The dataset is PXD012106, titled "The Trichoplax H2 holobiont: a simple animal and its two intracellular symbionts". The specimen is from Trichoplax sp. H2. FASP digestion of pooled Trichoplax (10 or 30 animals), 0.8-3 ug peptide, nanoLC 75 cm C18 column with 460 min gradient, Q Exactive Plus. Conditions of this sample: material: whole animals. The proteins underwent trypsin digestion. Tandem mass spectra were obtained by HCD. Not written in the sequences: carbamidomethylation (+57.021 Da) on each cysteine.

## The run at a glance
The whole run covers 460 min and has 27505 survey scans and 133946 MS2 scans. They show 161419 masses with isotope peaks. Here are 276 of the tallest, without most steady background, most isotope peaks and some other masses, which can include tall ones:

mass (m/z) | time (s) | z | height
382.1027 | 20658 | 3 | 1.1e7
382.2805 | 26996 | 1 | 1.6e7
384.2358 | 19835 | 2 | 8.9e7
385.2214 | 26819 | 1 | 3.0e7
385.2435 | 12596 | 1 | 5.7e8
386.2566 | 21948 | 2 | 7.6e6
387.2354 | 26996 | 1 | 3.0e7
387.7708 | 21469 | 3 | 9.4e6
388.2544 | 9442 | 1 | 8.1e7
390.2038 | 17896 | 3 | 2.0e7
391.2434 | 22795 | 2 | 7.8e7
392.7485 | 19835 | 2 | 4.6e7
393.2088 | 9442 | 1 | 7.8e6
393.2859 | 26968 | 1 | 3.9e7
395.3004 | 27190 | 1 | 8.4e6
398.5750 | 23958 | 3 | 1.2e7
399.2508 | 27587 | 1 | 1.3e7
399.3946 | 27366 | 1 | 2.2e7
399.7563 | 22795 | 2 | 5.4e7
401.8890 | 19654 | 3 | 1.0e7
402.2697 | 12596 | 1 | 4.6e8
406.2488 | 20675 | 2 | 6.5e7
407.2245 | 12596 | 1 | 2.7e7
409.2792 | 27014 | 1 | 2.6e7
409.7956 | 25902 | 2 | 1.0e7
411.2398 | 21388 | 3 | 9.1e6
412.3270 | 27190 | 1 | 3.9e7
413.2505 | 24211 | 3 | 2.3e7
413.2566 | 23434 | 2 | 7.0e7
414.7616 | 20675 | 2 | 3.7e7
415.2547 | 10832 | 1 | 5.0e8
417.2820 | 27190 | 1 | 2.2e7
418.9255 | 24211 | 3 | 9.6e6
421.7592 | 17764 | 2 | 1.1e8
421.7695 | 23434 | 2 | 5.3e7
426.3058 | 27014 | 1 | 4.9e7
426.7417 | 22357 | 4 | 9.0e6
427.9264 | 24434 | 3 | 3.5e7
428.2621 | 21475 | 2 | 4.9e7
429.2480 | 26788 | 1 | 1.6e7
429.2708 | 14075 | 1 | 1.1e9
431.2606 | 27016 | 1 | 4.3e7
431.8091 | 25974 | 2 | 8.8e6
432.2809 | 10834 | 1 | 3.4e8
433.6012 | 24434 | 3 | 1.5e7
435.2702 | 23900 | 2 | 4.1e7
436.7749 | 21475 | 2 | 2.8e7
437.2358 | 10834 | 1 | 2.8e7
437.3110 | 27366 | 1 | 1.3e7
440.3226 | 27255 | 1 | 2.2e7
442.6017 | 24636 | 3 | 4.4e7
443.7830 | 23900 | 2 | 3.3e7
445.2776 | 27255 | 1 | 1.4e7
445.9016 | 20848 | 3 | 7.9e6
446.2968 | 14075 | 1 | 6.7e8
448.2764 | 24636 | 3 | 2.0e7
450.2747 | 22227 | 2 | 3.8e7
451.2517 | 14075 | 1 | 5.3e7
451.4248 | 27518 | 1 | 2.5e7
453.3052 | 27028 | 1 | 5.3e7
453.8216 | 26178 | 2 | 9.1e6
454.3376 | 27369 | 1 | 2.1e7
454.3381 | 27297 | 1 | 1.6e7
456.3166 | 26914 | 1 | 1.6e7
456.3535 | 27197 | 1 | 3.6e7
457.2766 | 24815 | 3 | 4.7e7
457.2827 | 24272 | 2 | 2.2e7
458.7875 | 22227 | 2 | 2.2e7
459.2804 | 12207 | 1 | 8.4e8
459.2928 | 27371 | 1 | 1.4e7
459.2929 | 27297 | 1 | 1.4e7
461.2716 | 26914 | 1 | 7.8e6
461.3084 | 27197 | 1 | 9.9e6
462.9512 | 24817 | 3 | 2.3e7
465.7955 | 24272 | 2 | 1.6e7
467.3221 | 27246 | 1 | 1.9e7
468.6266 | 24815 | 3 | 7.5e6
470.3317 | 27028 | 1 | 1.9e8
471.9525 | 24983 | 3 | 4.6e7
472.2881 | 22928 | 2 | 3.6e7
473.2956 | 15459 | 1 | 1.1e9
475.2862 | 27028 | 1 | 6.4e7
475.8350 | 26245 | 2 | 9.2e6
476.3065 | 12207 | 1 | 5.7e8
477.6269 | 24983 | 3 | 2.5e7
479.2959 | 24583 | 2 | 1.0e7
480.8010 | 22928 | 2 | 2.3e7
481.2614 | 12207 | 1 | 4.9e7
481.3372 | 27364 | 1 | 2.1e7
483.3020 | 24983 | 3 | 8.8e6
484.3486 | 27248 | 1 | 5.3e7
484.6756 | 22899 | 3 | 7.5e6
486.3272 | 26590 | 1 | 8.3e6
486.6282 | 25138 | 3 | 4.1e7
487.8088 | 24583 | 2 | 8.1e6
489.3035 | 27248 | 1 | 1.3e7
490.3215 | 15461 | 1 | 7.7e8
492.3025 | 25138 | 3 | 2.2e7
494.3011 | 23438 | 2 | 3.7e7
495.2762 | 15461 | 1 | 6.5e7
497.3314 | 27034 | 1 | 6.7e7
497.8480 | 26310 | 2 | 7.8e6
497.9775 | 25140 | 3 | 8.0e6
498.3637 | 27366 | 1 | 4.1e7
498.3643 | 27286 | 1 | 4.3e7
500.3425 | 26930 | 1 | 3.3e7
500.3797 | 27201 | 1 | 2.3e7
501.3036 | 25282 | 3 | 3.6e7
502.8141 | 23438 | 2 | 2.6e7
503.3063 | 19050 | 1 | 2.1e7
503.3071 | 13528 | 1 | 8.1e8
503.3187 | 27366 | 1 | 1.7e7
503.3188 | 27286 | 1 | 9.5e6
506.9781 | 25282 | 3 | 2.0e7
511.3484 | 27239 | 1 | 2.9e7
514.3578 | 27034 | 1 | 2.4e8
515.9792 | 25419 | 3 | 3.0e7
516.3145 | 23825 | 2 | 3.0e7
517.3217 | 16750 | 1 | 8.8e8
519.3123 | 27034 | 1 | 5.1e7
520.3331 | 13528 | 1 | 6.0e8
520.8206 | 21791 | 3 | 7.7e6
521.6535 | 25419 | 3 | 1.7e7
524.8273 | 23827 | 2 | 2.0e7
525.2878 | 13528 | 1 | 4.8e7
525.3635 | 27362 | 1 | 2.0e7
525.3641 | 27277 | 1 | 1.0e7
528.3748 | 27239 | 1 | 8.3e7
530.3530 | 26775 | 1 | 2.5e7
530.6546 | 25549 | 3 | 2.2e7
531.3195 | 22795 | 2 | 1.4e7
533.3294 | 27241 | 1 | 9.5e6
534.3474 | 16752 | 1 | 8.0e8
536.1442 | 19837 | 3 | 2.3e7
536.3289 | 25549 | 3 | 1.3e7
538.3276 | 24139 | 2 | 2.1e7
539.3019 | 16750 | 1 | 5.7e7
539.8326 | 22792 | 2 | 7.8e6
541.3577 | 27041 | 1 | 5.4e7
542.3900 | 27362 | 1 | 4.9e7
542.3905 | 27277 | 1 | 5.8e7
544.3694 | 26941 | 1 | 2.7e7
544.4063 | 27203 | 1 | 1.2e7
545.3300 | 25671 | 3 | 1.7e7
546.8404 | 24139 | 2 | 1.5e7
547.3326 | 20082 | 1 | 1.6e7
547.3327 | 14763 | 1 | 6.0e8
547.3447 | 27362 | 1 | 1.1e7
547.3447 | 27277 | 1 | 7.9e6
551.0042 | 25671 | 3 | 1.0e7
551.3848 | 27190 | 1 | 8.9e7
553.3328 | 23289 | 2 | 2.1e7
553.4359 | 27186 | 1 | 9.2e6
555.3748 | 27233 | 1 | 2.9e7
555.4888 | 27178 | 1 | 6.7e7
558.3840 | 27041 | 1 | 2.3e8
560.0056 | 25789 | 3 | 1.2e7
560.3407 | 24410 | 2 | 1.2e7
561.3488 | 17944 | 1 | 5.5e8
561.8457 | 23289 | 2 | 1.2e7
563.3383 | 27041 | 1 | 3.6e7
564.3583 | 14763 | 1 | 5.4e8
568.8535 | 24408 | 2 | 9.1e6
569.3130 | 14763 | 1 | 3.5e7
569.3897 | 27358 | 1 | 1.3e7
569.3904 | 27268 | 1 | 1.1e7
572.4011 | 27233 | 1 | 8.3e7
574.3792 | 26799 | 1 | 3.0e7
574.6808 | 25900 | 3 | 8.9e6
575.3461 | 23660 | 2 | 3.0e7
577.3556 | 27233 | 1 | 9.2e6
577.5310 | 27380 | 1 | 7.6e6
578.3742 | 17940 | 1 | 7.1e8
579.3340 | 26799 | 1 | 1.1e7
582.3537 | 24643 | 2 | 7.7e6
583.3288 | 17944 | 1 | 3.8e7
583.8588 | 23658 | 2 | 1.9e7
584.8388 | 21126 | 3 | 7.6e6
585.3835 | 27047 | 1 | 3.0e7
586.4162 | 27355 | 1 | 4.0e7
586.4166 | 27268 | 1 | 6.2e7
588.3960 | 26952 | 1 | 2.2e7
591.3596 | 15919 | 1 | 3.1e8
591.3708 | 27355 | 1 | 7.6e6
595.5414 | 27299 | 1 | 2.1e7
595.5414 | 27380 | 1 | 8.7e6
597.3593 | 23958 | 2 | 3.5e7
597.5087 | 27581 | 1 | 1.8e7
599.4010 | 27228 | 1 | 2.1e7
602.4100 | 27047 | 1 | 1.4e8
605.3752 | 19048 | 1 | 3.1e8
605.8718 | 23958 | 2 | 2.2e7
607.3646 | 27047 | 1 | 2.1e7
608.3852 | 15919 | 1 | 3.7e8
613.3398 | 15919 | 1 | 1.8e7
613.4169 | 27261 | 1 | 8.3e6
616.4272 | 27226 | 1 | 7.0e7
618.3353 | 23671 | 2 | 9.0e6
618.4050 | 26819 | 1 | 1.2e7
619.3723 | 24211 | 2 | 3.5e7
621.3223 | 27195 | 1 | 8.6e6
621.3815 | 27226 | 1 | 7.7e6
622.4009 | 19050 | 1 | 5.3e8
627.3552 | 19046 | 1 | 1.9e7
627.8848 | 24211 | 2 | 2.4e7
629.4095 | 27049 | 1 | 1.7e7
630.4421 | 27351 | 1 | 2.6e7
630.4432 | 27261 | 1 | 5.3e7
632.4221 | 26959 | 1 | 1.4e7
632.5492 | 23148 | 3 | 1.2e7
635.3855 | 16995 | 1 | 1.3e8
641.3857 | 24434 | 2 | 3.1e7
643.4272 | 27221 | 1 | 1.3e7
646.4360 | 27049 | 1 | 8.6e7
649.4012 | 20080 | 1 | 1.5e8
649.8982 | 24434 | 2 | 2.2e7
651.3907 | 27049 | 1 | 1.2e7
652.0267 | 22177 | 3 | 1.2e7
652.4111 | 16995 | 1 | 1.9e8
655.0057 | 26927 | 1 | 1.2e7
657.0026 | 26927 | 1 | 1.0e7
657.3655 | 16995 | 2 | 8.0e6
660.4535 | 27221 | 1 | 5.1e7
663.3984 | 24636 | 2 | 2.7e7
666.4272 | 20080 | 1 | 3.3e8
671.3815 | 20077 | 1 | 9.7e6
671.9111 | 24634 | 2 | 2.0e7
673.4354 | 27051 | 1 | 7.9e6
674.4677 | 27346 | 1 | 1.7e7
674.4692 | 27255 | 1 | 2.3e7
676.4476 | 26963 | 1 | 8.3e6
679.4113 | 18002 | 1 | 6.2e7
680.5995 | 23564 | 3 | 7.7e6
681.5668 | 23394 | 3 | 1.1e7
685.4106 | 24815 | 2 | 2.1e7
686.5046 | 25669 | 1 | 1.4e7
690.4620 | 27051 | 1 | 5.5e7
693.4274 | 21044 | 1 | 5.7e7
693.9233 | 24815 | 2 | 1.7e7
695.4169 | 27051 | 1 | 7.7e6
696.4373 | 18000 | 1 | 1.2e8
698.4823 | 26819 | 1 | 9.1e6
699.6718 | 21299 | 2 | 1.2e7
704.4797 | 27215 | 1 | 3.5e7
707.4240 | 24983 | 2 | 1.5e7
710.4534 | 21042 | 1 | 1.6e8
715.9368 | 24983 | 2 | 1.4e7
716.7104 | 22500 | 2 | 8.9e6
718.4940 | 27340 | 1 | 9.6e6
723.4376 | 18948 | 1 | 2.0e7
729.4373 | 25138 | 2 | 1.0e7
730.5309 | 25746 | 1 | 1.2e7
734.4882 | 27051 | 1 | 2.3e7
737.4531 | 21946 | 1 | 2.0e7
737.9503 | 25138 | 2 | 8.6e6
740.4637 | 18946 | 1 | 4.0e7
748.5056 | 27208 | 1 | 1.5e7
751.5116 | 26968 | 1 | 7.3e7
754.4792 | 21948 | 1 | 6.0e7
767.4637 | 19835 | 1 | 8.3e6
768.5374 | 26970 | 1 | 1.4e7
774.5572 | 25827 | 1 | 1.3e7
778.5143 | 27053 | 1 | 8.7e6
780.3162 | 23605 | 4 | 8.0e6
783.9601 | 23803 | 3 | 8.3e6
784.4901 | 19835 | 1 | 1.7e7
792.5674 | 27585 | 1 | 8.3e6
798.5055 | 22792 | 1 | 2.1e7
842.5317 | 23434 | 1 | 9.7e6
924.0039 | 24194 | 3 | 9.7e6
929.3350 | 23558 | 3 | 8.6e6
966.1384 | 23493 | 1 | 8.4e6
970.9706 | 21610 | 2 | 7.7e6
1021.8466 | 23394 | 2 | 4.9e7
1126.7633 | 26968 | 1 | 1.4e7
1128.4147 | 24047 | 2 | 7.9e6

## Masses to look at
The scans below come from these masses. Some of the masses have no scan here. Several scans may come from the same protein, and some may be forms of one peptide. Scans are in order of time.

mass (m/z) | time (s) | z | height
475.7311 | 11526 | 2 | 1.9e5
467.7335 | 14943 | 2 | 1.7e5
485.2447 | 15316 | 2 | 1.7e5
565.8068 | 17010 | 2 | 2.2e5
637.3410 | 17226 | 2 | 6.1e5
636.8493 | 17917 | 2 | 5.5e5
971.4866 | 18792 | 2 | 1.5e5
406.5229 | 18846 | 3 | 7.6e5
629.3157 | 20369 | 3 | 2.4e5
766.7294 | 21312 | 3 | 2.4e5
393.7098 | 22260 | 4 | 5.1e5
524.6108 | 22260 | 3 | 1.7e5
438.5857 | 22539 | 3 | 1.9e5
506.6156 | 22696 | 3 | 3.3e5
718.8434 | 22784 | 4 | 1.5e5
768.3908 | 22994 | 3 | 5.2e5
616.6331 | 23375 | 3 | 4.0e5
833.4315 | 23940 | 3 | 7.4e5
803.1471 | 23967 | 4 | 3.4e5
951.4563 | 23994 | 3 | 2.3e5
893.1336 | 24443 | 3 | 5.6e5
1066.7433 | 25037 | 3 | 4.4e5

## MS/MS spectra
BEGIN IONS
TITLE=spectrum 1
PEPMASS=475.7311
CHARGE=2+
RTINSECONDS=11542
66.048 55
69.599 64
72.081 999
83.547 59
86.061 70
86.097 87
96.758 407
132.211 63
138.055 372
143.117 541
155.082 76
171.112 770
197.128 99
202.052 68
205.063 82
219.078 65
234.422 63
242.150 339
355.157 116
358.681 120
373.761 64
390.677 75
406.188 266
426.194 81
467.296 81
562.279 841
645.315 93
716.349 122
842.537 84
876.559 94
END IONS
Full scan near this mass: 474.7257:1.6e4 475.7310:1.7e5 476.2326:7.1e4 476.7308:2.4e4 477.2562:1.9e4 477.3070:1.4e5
Annotation: 72.081 is V immonium, 143.117 is a2+, 171.112 is b2+, 205.063 is internal M[Oxidation]G, 219.078 is internal AM[Oxidation], 242.150 is b3+, 355.157 is y6++, 358.681 is y7-CH4SO++, 390.677 is y7++, 406.188 is y3+, 426.194 is y8++, 562.279 is y5+, 645.315 is y6-CH4SO+, 716.349 is y7-CH4SO+
Peptide matches:
1. VAAM[Oxidation]GVACR: 99%

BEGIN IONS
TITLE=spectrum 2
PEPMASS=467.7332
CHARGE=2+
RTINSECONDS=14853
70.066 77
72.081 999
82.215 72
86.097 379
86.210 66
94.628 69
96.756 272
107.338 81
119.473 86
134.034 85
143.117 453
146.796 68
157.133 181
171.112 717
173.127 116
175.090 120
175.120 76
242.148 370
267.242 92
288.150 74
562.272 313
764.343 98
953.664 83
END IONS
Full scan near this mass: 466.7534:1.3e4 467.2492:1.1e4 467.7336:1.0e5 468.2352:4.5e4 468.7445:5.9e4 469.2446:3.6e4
Relative to scan 1, this peptide measures about 16.00 Da lighter. The peaks in common include that scan's b2+, b3+ and y5+.
Annotation: 72.081 is V immonium, 143.117 is a2+, 171.112 is b2+, 175.120 is y1+, 242.148 is b3+, 562.272 is y5+, 764.343 is y7+
Peptide matches:
1. VAAMGVACR: 95%

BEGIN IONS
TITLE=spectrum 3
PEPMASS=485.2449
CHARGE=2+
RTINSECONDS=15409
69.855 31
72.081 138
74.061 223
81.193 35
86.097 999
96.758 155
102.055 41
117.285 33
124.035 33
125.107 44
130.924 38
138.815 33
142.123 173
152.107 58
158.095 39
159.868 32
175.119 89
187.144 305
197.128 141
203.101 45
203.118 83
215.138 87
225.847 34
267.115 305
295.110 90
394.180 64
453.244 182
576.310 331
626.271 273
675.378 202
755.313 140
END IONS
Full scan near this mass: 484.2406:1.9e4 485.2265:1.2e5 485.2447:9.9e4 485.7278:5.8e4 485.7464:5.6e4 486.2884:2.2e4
Annotation: 72.081 is V immonium, 158.095 is y1-NH3+, 175.119 is y1+, 267.115 is a2+, 295.110 is b2+, 394.180 is b3+, 453.244 is p-CH4SO++, 576.310 is y5+, 675.378 is y6+
Peptide matches:
1. M[Oxidation]FVSSVQR: 90%

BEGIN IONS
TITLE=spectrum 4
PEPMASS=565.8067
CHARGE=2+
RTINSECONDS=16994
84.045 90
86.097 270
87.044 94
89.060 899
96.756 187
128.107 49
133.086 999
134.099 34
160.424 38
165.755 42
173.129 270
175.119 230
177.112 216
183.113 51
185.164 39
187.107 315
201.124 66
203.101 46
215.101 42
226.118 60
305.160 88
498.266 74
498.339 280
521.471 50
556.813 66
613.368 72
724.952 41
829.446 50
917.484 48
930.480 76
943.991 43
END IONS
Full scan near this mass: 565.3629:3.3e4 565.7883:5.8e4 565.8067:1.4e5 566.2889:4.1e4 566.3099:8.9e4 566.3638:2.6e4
Annotation: 86.097 is L/I immonium, 173.129 is a2+, 175.119 is y1+, 183.113 is b2-H2O+, 201.124 is b2+, 498.339 is y4+, 613.368 is y5+, 829.446 is y7+, 930.480 is y8+
Peptide matches:
1. VTTTDDPIIR: 99%

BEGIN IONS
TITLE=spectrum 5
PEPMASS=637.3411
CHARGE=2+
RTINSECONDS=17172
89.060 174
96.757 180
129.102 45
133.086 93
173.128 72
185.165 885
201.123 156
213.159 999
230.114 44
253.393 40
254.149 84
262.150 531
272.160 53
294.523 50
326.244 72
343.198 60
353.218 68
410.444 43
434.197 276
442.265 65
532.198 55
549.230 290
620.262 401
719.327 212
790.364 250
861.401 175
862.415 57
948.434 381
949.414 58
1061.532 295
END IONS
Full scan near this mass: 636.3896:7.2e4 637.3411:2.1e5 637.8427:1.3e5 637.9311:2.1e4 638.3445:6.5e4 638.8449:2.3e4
Annotation: 173.128 is internal LS-CO, 185.165 is a2+, 201.123 is internal LS, 213.159 is b2+, 230.114 is internal SAA, 254.149 is internal LSA-H2O, 262.150 is y2+, 272.160 is internal LSA, 326.244 is b3+, 343.198 is internal LSAA, 434.197 is y4+, 532.198 is y5-NH3+, 549.230 is y5+, 620.262 is y6+, 719.327 is y7+, 790.364 is y8+, 861.401 is y9+, 948.434 is y10+, 1061.532 is y11+
Peptide matches:
1. IVLSAAVAN[Deamidated]GDSR: 99%

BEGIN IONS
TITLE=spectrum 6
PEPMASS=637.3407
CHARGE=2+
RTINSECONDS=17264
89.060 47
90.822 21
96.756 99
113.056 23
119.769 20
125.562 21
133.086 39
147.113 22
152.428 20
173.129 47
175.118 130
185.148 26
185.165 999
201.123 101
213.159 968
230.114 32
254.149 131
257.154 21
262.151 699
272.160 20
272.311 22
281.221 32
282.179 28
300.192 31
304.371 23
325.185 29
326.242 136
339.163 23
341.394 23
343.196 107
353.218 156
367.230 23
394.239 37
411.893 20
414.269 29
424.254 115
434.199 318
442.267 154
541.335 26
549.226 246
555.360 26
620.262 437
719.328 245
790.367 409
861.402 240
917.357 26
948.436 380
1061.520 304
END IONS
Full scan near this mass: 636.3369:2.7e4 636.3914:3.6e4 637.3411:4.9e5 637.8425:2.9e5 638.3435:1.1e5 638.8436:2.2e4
Same precursor as scan 5, but 2 min later. Shared peaks include that scan's y4+, y5+, y6+, y7+, y8+, y9+, y10+ and y11+.
Annotation: 173.129 is internal LS-CO, 175.118 is y1+, 185.165 is a2+, 201.123 is internal LS, 213.159 is b2+, 230.114 is internal SAA, 254.149 is internal LSA-H2O, 262.151 is y2+, 272.160 is internal LSA, 282.179 is internal VLS-H2O, 300.192 is internal VLS, 326.242 is b3+, 343.196 is internal LSAA, 434.199 is y4+, 549.226 is y5+, 620.262 is y6+, 719.328 is y7+, 790.367 is y8+, 861.402 is y9+, 948.436 is y10+, 1061.520 is y11+
Peptide matches:
1. IVLSAAVAN[Deamidated]GDSR: 99%

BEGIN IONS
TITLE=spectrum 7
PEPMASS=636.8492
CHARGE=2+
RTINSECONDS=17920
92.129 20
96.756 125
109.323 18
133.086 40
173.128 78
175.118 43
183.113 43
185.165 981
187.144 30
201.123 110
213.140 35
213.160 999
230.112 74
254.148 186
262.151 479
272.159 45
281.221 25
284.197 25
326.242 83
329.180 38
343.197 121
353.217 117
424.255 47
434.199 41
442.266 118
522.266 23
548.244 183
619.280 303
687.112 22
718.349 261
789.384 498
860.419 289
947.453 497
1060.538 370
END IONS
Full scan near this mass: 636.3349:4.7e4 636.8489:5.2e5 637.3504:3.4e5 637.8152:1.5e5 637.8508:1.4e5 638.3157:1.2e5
Compared with scan 6, the neutral mass is about 0.98 Da lighter. Recurring here: that scan's b2+, b3+, y1+, y2+ and y4+. Shifted by that mass: scan 6's y5+ to 548.244, y6+ to 619.280, y7+ to 718.349, y8+ to 789.384, y9+ to 860.419.
Annotation: 173.128 is internal LS-CO, 175.118 is y1+, 183.113 is internal LS-H2O, 185.165 is a2+, 201.123 is internal LS, 213.160 is b2+, 230.112 is internal SAA, 254.148 is internal LSA-H2O, 262.151 is y2+, 272.159 is internal LSA, 326.242 is b3+, 329.180 is internal SAAV, 343.197 is internal LSAA, 434.199 is y4+, 548.244 is y5+, 619.280 is y6+, 718.349 is y7+, 789.384 is y8+, 860.419 is y9+, 947.453 is y10+, 1060.538 is y11+
Peptide matches:
1. IVLSAAVANGDSR: 99%

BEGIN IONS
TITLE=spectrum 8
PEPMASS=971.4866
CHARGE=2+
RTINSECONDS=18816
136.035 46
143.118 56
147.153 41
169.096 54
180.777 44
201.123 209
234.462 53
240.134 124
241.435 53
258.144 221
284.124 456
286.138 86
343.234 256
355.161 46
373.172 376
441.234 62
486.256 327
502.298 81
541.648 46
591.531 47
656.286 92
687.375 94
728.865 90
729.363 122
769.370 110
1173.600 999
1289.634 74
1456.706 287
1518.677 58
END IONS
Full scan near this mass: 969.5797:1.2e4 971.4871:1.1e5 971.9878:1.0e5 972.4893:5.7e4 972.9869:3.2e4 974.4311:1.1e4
Annotation: 169.096 is internal PA, 201.123 is b2+, 240.134 is b3-H2O+, 258.144 is b3+, 284.124 is internal DPA, 286.138 is internal GLD, 373.172 is internal SGLD, 486.256 is b5+, 502.298 is y5+, 687.375 is y7+, 728.865 is y14++, 729.363 is y14++ isotope, 769.370 is b8+, 1173.600 is y11+, 1456.706 is y14+
Peptide matches:
1. ISGLDPADPNFQGQANAVK: 90%

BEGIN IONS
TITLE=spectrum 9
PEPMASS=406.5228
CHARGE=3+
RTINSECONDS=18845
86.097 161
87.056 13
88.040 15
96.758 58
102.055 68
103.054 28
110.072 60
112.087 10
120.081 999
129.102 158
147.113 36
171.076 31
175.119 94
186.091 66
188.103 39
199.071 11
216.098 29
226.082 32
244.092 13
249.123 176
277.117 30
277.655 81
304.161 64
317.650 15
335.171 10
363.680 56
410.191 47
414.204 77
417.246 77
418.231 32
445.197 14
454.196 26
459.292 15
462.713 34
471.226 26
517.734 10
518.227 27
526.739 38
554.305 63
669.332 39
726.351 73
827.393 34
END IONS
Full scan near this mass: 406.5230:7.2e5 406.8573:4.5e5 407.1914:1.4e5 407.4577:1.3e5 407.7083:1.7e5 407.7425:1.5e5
Annotation: 86.097 is L/I immonium, 87.056 is N immonium, 88.040 is D immonium, 102.055 is E immonium, 110.072 is H immonium, 112.087 is R-NH3 immonium, 120.081 is F immonium, 175.119 is y1+, 188.103 is internal NT-CO, 216.098 is internal NT, 226.082 is internal EN-H2O, 244.092 is internal EN, 249.123 is a2+, 277.117 is b2+, 277.655 is y4++, 304.161 is y2+, 335.171 is y5++, 363.680 is y6++, 414.204 is y7++, 417.246 is y3+, 462.713 is y8-NH3++, 471.226 is y8++, 526.739 is y9-H2O++, 554.305 is y4+, 669.332 is y5+, 726.351 is y6+, 827.393 is y7+
Peptide matches:
1. FENTGDHLER: 99%

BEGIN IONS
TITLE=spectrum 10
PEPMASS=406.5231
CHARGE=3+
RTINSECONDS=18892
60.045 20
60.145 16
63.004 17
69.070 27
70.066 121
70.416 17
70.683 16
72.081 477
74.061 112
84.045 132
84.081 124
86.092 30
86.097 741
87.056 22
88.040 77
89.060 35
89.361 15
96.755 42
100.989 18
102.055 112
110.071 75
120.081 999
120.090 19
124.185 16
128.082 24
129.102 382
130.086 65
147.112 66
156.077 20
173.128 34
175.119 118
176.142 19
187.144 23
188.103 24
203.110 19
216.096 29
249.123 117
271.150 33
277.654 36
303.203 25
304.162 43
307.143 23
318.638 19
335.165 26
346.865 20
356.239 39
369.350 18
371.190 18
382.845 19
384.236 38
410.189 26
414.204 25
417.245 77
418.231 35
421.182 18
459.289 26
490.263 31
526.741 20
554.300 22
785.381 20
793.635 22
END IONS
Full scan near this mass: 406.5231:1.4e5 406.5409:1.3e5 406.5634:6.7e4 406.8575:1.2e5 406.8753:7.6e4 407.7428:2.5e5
The same precursor as scan 9. Shared peaks include scan 9's y1+, y2+, y3+, y4+, y4++, y5++ and y7++.
Annotation: 74.061 is T immonium, 84.045 is E-H2O immonium, 86.097 is L/I immonium, 87.056 is N immonium, 88.040 is D immonium, 102.055 is E immonium, 110.071 is H immonium, 120.081 is F immonium, 175.119 is y1+, 188.103 is internal NT-CO, 216.096 is internal NT, 249.123 is a2+, 277.654 is y4++, 304.162 is y2+, 335.165 is y5++, 414.204 is y7++, 417.245 is y3+, 526.741 is y9-H2O++, 554.300 is y4+
Peptide matches:
1. FENTGDHLER: 98%

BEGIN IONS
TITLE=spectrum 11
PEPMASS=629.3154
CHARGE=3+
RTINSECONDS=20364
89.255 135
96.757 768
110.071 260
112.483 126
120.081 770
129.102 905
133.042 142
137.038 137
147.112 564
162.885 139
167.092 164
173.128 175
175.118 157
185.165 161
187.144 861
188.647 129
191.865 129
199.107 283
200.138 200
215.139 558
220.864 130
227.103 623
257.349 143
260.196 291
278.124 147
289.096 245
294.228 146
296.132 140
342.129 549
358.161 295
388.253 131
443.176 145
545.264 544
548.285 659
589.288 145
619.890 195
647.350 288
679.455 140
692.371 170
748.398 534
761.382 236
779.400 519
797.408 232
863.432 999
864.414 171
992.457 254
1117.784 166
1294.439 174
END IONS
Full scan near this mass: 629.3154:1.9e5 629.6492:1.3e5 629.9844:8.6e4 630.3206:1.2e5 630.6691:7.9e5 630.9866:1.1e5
Annotation: 110.071 is H immonium, 129.102 is y1-H2O+, 133.042 is C(cam) immonium, 147.112 is y1+, 187.144 is a2+, 199.107 is internal PE-CO, 215.139 is b2+, 227.103 is internal PE, 260.196 is y2+, 278.124 is internal GHT-H2O, 289.096 is internal CQ, 296.132 is internal GHT, 342.129 is internal PED, 388.253 is y3+, 443.176 is internal PEDT, 545.264 is y9++, 548.285 is y4+, 647.350 is y5+, 692.371 is b7-H2O+, 748.398 is y6+, 779.400 is b8-H2O+, 797.408 is b8+, 863.432 is y7+, 992.457 is y8+
Peptide matches:
1. TIGHTVTSPEDTVCQLK: 99%

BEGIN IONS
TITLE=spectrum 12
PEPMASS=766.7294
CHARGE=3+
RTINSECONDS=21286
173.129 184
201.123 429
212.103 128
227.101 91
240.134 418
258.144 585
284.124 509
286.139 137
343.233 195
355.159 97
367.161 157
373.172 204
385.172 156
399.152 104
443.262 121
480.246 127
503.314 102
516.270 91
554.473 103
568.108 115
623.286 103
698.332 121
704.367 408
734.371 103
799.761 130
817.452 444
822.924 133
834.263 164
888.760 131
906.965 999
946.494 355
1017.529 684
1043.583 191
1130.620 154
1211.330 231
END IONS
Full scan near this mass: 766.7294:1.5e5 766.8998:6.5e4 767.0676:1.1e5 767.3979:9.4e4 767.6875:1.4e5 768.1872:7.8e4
Relative to scan 8, this peptide measures about 356.21 Da heavier. Recurring here: scan 8's b2+ and b3+. Shifted by that mass, divided by the ion's charge: scan 8's y7+ to 1043.583 (y10+ here), y14++ to 906.965 (y17++ here).
Annotation: 173.129 is a2+, 201.123 is b2+, 240.134 is b3-H2O+, 258.144 is b3+, 284.124 is internal DPA, 286.139 is internal GLD, 373.172 is internal SGLD, 399.152 is internal DPAD, 503.314 is y4+, 822.924 is y15++, 906.965 is y17++, 1043.583 is y10+
Peptide matches:
1. ISGLDPADPNFQGQANAVKLDK: 90%

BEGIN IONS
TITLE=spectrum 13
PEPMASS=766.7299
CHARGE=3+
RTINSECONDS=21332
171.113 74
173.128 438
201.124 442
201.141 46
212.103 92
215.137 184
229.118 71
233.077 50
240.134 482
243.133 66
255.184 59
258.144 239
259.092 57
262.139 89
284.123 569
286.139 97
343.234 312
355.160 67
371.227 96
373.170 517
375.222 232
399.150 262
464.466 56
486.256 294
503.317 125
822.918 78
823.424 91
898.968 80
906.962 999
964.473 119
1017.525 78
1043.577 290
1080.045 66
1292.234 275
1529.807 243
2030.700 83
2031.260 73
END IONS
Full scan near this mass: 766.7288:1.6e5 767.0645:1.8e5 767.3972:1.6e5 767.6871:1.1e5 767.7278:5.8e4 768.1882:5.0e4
The same precursor as scan 12. Recurring here: that scan's b2+, b3+, y4+, y10+, y15++ and y17++.
Annotation: 171.113 is internal GL, 173.128 is a2+, 201.124 is b2+, 212.103 is internal PN, 229.118 is internal LD, 240.134 is b3-H2O+, 258.144 is b3+, 262.139 is y2+, 284.123 is internal DPA, 286.139 is internal GLD, 343.234 is a4+, 371.227 is b4+, 373.170 is internal SGLD, 375.222 is y3+, 399.150 is internal DPAD, 486.256 is b5+, 503.317 is y4+, 822.918 is y15++, 823.424 is y15++ isotope, 906.962 is y17++, 964.473 is y18++, 1043.577 is y10+, 1529.807 is y14+
Peptide matches:
1. ISGLDPADPNFQGQANAVKLDK: 90%

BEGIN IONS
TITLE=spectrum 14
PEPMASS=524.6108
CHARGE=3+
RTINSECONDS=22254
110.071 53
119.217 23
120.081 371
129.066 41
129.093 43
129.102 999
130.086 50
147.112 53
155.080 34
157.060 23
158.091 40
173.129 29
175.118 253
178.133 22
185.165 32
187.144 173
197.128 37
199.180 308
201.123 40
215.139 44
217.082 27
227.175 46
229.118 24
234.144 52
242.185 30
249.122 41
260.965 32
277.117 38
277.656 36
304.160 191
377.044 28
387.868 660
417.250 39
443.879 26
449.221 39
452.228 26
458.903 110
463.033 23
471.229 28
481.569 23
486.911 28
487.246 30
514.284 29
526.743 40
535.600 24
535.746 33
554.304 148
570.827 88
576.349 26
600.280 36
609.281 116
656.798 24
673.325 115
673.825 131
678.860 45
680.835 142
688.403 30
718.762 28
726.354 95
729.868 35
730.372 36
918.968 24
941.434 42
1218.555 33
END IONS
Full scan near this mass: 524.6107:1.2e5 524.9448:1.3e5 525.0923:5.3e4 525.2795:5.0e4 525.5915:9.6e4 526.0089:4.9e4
Compared with scan 10, this peptide measures about 354.26 Da heavier. Recurring here: scan 10's y1+, y2+, y3+, y4+ and y4++.
Annotation: 110.071 is H immonium, 120.081 is F immonium, 158.091 is y1-NH3+, 175.118 is y1+, 199.180 is a2+, 227.175 is b2+, 277.656 is y4++, 304.160 is y2+, 417.250 is y3+, 449.221 is y11+++, 471.229 is y8++, 526.743 is y9-H2O++, 535.746 is y9++, 554.304 is y4+, 600.280 is y10-H2O++, 609.281 is y10++, 673.325 is y11++, 673.825 is y11++ isotope, 726.354 is y6+, 729.868 is y12++, 730.372 is y12++ isotope, 941.434 is y8+
Peptide matches:
1. ILKFENTGDHLER: 99%

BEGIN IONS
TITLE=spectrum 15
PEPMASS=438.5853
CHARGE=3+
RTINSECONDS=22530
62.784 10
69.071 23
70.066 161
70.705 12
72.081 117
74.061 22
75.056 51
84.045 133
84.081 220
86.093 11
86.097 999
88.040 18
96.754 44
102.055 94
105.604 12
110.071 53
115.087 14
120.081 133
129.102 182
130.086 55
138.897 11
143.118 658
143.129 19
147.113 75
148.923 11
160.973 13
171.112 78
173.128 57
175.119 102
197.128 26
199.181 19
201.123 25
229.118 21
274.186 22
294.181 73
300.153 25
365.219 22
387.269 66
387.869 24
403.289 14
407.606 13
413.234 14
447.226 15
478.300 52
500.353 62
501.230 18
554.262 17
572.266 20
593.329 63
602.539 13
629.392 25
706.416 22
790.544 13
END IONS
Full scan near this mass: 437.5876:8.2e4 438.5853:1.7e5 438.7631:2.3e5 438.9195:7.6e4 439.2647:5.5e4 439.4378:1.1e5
Annotation: 72.081 is V immonium, 84.045 is E-H2O immonium, 84.081 is K-NH3 immonium, 86.097 is L/I immonium, 88.040 is D immonium, 102.055 is E immonium, 175.119 is y1+, 274.186 is y2+, 387.269 is y3+, 478.300 is y9++, 500.353 is y4+, 501.230 is b5+, 554.262 is b6-H2O+, 572.266 is b6+, 593.329 is y11++, 629.392 is y5+
Peptide matches:
1. KDDAAAIELIVR: 99%

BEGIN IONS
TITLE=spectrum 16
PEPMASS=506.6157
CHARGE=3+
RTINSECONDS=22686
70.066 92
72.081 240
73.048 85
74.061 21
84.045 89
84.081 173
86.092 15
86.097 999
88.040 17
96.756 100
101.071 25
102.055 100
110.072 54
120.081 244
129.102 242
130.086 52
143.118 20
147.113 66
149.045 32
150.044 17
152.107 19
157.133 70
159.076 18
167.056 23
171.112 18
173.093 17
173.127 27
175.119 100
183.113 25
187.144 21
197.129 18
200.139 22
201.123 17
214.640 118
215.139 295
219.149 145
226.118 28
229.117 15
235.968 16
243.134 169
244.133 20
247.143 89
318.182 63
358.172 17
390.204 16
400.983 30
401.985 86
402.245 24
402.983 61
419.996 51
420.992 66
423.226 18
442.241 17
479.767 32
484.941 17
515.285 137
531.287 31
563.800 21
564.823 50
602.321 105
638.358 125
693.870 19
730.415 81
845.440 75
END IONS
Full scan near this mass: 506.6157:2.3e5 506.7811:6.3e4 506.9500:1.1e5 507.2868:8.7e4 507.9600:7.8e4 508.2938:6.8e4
Annotation: 72.081 is V immonium, 84.045 is E-H2O immonium, 84.081 is K-NH3 immonium, 86.097 is L/I immonium, 88.040 is D immonium, 102.055 is E immonium, 120.081 is F immonium, 143.118 is internal VA-CO, 171.112 is internal VA, 175.119 is y1+, 200.139 is internal KA, 201.123 is internal LD-CO, 215.139 is a2+, 219.149 is internal FV-CO, 229.117 is internal LD, 243.134 is b2+, 247.143 is internal FV, 318.182 is internal FVA, 390.204 is b3+, 402.245 is y3+, 423.226 is y7++, 479.767 is y8++, 515.285 is y9++, 531.287 is y4+, 564.823 is y10++, 602.321 is y5+, 638.358 is y11++, 693.870 is y12-H2O++, 730.415 is y6+, 845.440 is y7+
Peptide matches:
1. LEFVALDKAENIR: 99%

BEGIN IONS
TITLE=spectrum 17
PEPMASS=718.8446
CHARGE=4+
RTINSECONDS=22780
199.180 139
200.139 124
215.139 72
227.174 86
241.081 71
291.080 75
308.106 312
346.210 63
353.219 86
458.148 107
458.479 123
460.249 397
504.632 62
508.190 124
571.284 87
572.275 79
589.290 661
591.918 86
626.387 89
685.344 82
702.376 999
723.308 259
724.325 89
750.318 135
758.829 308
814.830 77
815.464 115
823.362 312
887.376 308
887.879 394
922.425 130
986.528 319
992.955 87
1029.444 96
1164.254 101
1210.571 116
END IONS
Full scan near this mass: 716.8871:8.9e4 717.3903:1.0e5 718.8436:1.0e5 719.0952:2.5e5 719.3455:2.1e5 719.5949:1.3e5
Annotation: 199.180 is internal LL-CO, 200.139 is y2-H2O+, 227.174 is internal LL, 308.106 is b2+, 346.210 is y3+, 460.249 is y4+, 508.190 is b4+, 571.284 is y5-H2O+, 572.275 is y5-NH3+, 589.290 is y5+, 591.918 is b15+++, 685.344 is y6-NH3+, 702.376 is y6+, 723.308 is b12++, 724.325 is b19+++, 750.318 is b13-NH3++, 758.829 is b13++, 815.464 is y7+, 887.376 is b15++, 887.879 is b15++ isotope, 986.528 is y9+, 1029.444 is b18++
Peptide matches:
1. FCEALKNHDTDNAQELGNLLENQAK: 90%

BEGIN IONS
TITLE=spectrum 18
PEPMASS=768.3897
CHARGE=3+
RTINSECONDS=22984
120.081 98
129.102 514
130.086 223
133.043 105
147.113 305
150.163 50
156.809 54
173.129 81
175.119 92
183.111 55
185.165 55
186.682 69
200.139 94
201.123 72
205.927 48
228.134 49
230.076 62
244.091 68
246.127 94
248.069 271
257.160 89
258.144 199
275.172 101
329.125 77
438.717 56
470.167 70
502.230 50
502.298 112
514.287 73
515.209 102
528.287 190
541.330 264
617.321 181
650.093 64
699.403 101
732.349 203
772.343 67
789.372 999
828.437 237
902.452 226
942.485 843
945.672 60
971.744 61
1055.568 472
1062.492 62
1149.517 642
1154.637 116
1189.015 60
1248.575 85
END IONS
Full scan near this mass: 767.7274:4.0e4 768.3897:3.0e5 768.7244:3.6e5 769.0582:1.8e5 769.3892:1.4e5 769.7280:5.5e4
Annotation: 129.102 is y1-H2O+, 130.086 is y1-NH3+, 133.043 is C(cam) immonium, 147.113 is y1+, 173.129 is internal IS-CO, 183.111 is internal IS-H2O, 200.139 is internal NI-CO, 201.123 is internal IS, 228.134 is internal NI, 230.076 is internal DN, 244.091 is internal EN, 248.069 is internal SC, 257.160 is y2-H2O+, 258.144 is y2-NH3+, 275.172 is y2+, 502.298 is y4+, 528.287 is b10++, 541.330 is b5+, 617.321 is y5+, 699.403 is b7+, 732.349 is y6+, 772.343 is y7-NH3+, 789.372 is y7+, 828.437 is b8+, 902.452 is y8+, 942.485 is b9+, 1055.568 is b10+, 1062.492 is y9+, 1149.517 is y10+, 1154.637 is b11+, 1248.575 is y11+
Peptide matches:
1. KGELISAENIVSCIGDDNLQK: 99%

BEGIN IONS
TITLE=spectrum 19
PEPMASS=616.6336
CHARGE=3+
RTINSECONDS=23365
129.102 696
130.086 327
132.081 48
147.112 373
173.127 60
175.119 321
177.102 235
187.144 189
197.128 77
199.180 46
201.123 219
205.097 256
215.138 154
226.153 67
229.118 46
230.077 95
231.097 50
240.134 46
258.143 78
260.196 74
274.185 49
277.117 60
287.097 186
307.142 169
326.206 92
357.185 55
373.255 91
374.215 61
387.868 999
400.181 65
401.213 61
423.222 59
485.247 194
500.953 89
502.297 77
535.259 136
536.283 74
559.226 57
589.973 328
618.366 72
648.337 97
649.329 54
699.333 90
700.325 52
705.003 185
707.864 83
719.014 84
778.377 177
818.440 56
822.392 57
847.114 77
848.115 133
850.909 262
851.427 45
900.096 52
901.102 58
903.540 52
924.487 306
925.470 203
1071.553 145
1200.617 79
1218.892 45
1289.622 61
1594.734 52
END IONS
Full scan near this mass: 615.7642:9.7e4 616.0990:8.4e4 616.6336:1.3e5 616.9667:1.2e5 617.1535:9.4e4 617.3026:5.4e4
Annotation: 129.102 is y1-H2O+, 130.086 is y1-NH3+, 147.112 is y1+, 177.102 is a2+, 205.097 is b2+, 230.077 is internal GGN[Deamidated], 258.143 is y2-H2O+, 287.097 is internal GGGN[Deamidated], 423.222 is y3+, 536.283 is y8++, 649.329 is internal PKFEF, 699.333 is y5+, 707.864 is y11++, 778.377 is internal PKFEFE, 822.392 is y14++, 850.909 is y15++, 924.487 is y7+, 1071.553 is y8+
Peptide matches:
1. FGGGN[Deamidated]LTEFPKFEFEK: 90%

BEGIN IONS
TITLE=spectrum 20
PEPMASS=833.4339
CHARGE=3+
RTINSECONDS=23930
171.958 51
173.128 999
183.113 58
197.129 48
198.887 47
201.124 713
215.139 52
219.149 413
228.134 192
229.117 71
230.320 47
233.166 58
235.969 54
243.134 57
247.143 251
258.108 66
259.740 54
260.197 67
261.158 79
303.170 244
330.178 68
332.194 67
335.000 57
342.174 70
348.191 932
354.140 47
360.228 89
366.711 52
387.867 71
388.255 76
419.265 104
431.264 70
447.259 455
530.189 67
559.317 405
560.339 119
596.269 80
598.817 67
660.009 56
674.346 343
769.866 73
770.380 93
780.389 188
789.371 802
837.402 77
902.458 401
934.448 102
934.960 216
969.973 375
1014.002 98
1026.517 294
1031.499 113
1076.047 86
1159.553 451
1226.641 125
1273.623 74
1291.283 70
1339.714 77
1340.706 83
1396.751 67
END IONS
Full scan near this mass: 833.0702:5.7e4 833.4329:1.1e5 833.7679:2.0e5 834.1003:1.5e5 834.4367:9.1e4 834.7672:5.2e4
Annotation: 173.128 is a2+, 183.113 is b2-H2O+, 201.124 is b2+, 215.139 is internal IE-CO, 219.149 is internal FV-CO, 229.117 is internal LD, 233.166 is internal LF-CO, 243.134 is internal IE, 247.143 is internal FV, 258.108 is internal GAE, 260.197 is y2+, 261.158 is internal LF, 330.178 is b3-H2O+, 348.191 is b3+, 354.140 is internal ESH, 360.228 is internal LFV, 388.255 is y3+, 419.265 is a4+, 431.264 is internal FVLA, 447.259 is b4+, 559.317 is y5+, 560.339 is b5+, 674.346 is y6+, 769.866 is y14++, 789.371 is y7+, 902.458 is y8+, 934.448 is y17++, 969.973 is y18++, 1026.517 is y19++, 1031.499 is y9+, 1076.047 is y20++, 1159.553 is y11+, 1226.641 is b11+, 1339.714 is b12+, 1396.751 is b13+
Peptide matches:
1. SLFVLAIESHELGAELDDGNQIK: 75%

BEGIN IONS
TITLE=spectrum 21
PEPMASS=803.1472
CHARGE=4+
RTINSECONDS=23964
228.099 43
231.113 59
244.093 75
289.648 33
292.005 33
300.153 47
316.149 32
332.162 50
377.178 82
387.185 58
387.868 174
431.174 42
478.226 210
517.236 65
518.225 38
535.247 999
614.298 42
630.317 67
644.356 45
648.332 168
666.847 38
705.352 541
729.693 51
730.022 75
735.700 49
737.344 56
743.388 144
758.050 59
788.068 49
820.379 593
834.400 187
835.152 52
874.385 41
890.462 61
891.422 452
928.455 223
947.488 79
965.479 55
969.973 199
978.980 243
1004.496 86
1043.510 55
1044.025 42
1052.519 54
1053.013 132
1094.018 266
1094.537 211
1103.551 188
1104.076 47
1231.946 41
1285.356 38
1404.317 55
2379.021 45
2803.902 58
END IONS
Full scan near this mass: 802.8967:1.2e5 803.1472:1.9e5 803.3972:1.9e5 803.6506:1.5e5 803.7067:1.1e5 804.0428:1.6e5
Annotation: 244.093 is internal ADG, 300.153 is internal DAL, 377.178 is y3+, 387.185 is internal SDAL, 478.226 is y4+, 517.236 is y5-H2O+, 518.225 is y5-NH3+, 535.247 is y5+, 630.317 is b6+, 648.332 is y6+, 705.352 is y7+, 735.700 is b20+++, 743.388 is b7+, 820.379 is y8+, 874.385 is y9-NH3+, 890.462 is b8+, 891.422 is y9+, 928.455 is b17++, 969.973 is b18-H2O++, 978.980 is b18++, 1004.496 is y10+, 1043.510 is b19-H2O++, 1052.519 is b19++, 1053.013 is y20++, 1094.537 is b20-NH3++
Peptide matches:
1. LDKSDALFVDVIHTDADTFTLADGLGTSDR isolated at M+1: 99%

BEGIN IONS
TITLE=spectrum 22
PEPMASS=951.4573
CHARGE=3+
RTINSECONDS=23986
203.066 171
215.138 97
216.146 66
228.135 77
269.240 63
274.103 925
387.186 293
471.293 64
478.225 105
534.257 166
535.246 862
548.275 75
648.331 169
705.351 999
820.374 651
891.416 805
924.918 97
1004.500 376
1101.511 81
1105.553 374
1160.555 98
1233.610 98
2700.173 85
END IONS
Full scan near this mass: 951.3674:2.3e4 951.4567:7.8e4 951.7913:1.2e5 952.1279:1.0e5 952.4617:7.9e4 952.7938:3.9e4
Annotation: 203.066 is b2+, 215.138 is internal TL, 228.135 is internal GLG, 274.103 is b3+, 387.186 is b4+, 478.225 is y4+, 534.257 is b5+, 535.246 is y5+, 648.331 is y6+, 705.351 is y7+, 820.374 is y8+, 891.416 is y9+, 1004.500 is y10+, 1101.511 is y21-H2O++, 1105.553 is y11+
Peptide matches:
1. SDALFVDVIHTDADTFTLADGLGTSDR: 90%

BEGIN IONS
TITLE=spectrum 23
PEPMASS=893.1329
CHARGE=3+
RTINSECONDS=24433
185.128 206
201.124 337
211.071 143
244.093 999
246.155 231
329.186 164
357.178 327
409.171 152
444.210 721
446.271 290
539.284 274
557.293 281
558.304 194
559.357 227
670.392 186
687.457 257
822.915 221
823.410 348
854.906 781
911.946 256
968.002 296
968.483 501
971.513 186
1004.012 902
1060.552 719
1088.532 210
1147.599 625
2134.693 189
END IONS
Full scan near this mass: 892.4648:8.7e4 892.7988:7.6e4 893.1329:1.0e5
Annotation: none
Peptide matches: none found

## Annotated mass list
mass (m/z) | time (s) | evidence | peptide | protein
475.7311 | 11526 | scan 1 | VAAM[Oxidation]GVACR | ERAP1-like C-terminal domain-containing protein (B3RUY9)
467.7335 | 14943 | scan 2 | VAAMGVACR | ERAP1-like C-terminal domain-containing protein (B3RUY9)
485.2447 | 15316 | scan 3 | M[Oxidation]FVSSVQR | ERAP1-like C-terminal domain-containing protein (B3RUY9)
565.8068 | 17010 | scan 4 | VTTTDDPIIR | Eukaryotic translation initiation factor 3 subunit D (B3RPZ1)
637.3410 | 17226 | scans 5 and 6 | IVLSAAVAN[Deamidated]GDSR | ERAP1-like C-terminal domain-containing protein (B3RUY9)
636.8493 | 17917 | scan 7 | IVLSAAVANGDSR | ERAP1-like C-terminal domain-containing protein (B3RUY9)
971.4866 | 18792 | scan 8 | ISGLDPADPNFQGQANAVK | PLAT domain-containing protein (B3S1S4)
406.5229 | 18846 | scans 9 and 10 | FENTGDHLER | ERAP1-like C-terminal domain-containing protein (B3RUY9)
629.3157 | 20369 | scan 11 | TIGHTVTSPEDTVCQLK | Phosphomannomutase (B3RMY2)
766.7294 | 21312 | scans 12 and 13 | ISGLDPADPNFQGQANAVKLDK | PLAT domain-containing protein (B3S1S4)
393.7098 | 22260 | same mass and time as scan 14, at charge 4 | ILKFENTGDHLER | ERAP1-like C-terminal domain-containing protein (B3RUY9)
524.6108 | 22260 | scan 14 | ILKFENTGDHLER | ERAP1-like C-terminal domain-containing protein (B3RUY9)
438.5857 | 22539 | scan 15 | KDDAAAIELIVR | Eukaryotic translation initiation factor 3 subunit D (B3RPZ1)
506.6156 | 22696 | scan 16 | LEFVALDKAENIR | Phosphomannomutase (B3RMY2)
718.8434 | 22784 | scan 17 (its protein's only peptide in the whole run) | FCEALKNHDTDNAQELGNLLENQAK | TIR domain-containing protein (B3S621) (rests on one peptide)
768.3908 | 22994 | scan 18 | KGELISAENIVSCIGDDNLQK | Phosphomannomutase (B3RMY2)
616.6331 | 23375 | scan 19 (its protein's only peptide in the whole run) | FGGGN[Deamidated]LTEFPKFEFEK | Uncharacterized protein (B3S7K8) (rests on one peptide)
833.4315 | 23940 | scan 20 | SLFVLAIESHELGAELDDGNQIK (uncertain) | -
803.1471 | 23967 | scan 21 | LDKSDALFVDVIHTDADTFTLADGLGTSDR isolated at M+1 | PLAT domain-containing protein (B3S1S4)
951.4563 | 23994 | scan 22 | SDALFVDVIHTDADTFTLADGLGTSDR | PLAT domain-containing protein (B3S1S4)
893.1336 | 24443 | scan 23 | not assigned | -
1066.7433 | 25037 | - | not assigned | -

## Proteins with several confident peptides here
- Scans 1, 2, 3, 5, 6, 7, 9, 10 and 14: 5 peptides of ERAP1-like C-terminal domain-containing protein (TRIADDRAFT_55462, B3RUY9, Trichoplax adhaerens). These scans cover residues 60-72, 76-84, 116-128 and 224-231 of its 290 residues.
- Scans 4 and 15: 2 peptides of Eukaryotic translation initiation factor 3 subunit D (TRIADDRAFT_20515, B3RPZ1, Trichoplax adhaerens). These scans cover residues 229-238 and 366-377 of its 549 residues.
- Scans 8, 12, 13, 21 and 22: 4 peptides of PLAT domain-containing protein (TRIADDRAFT_64060, B3S1S4, Trichoplax adhaerens). These scans cover residues 196-244 of its 475 residues.
- Scans 11, 16 and 18: 3 peptides of Phosphomannomutase (TRIADDRAFT_52968, B3RMY2, Trichoplax adhaerens). These scans cover residues 77-97, 141-153 and 225-241 of its 248 residues.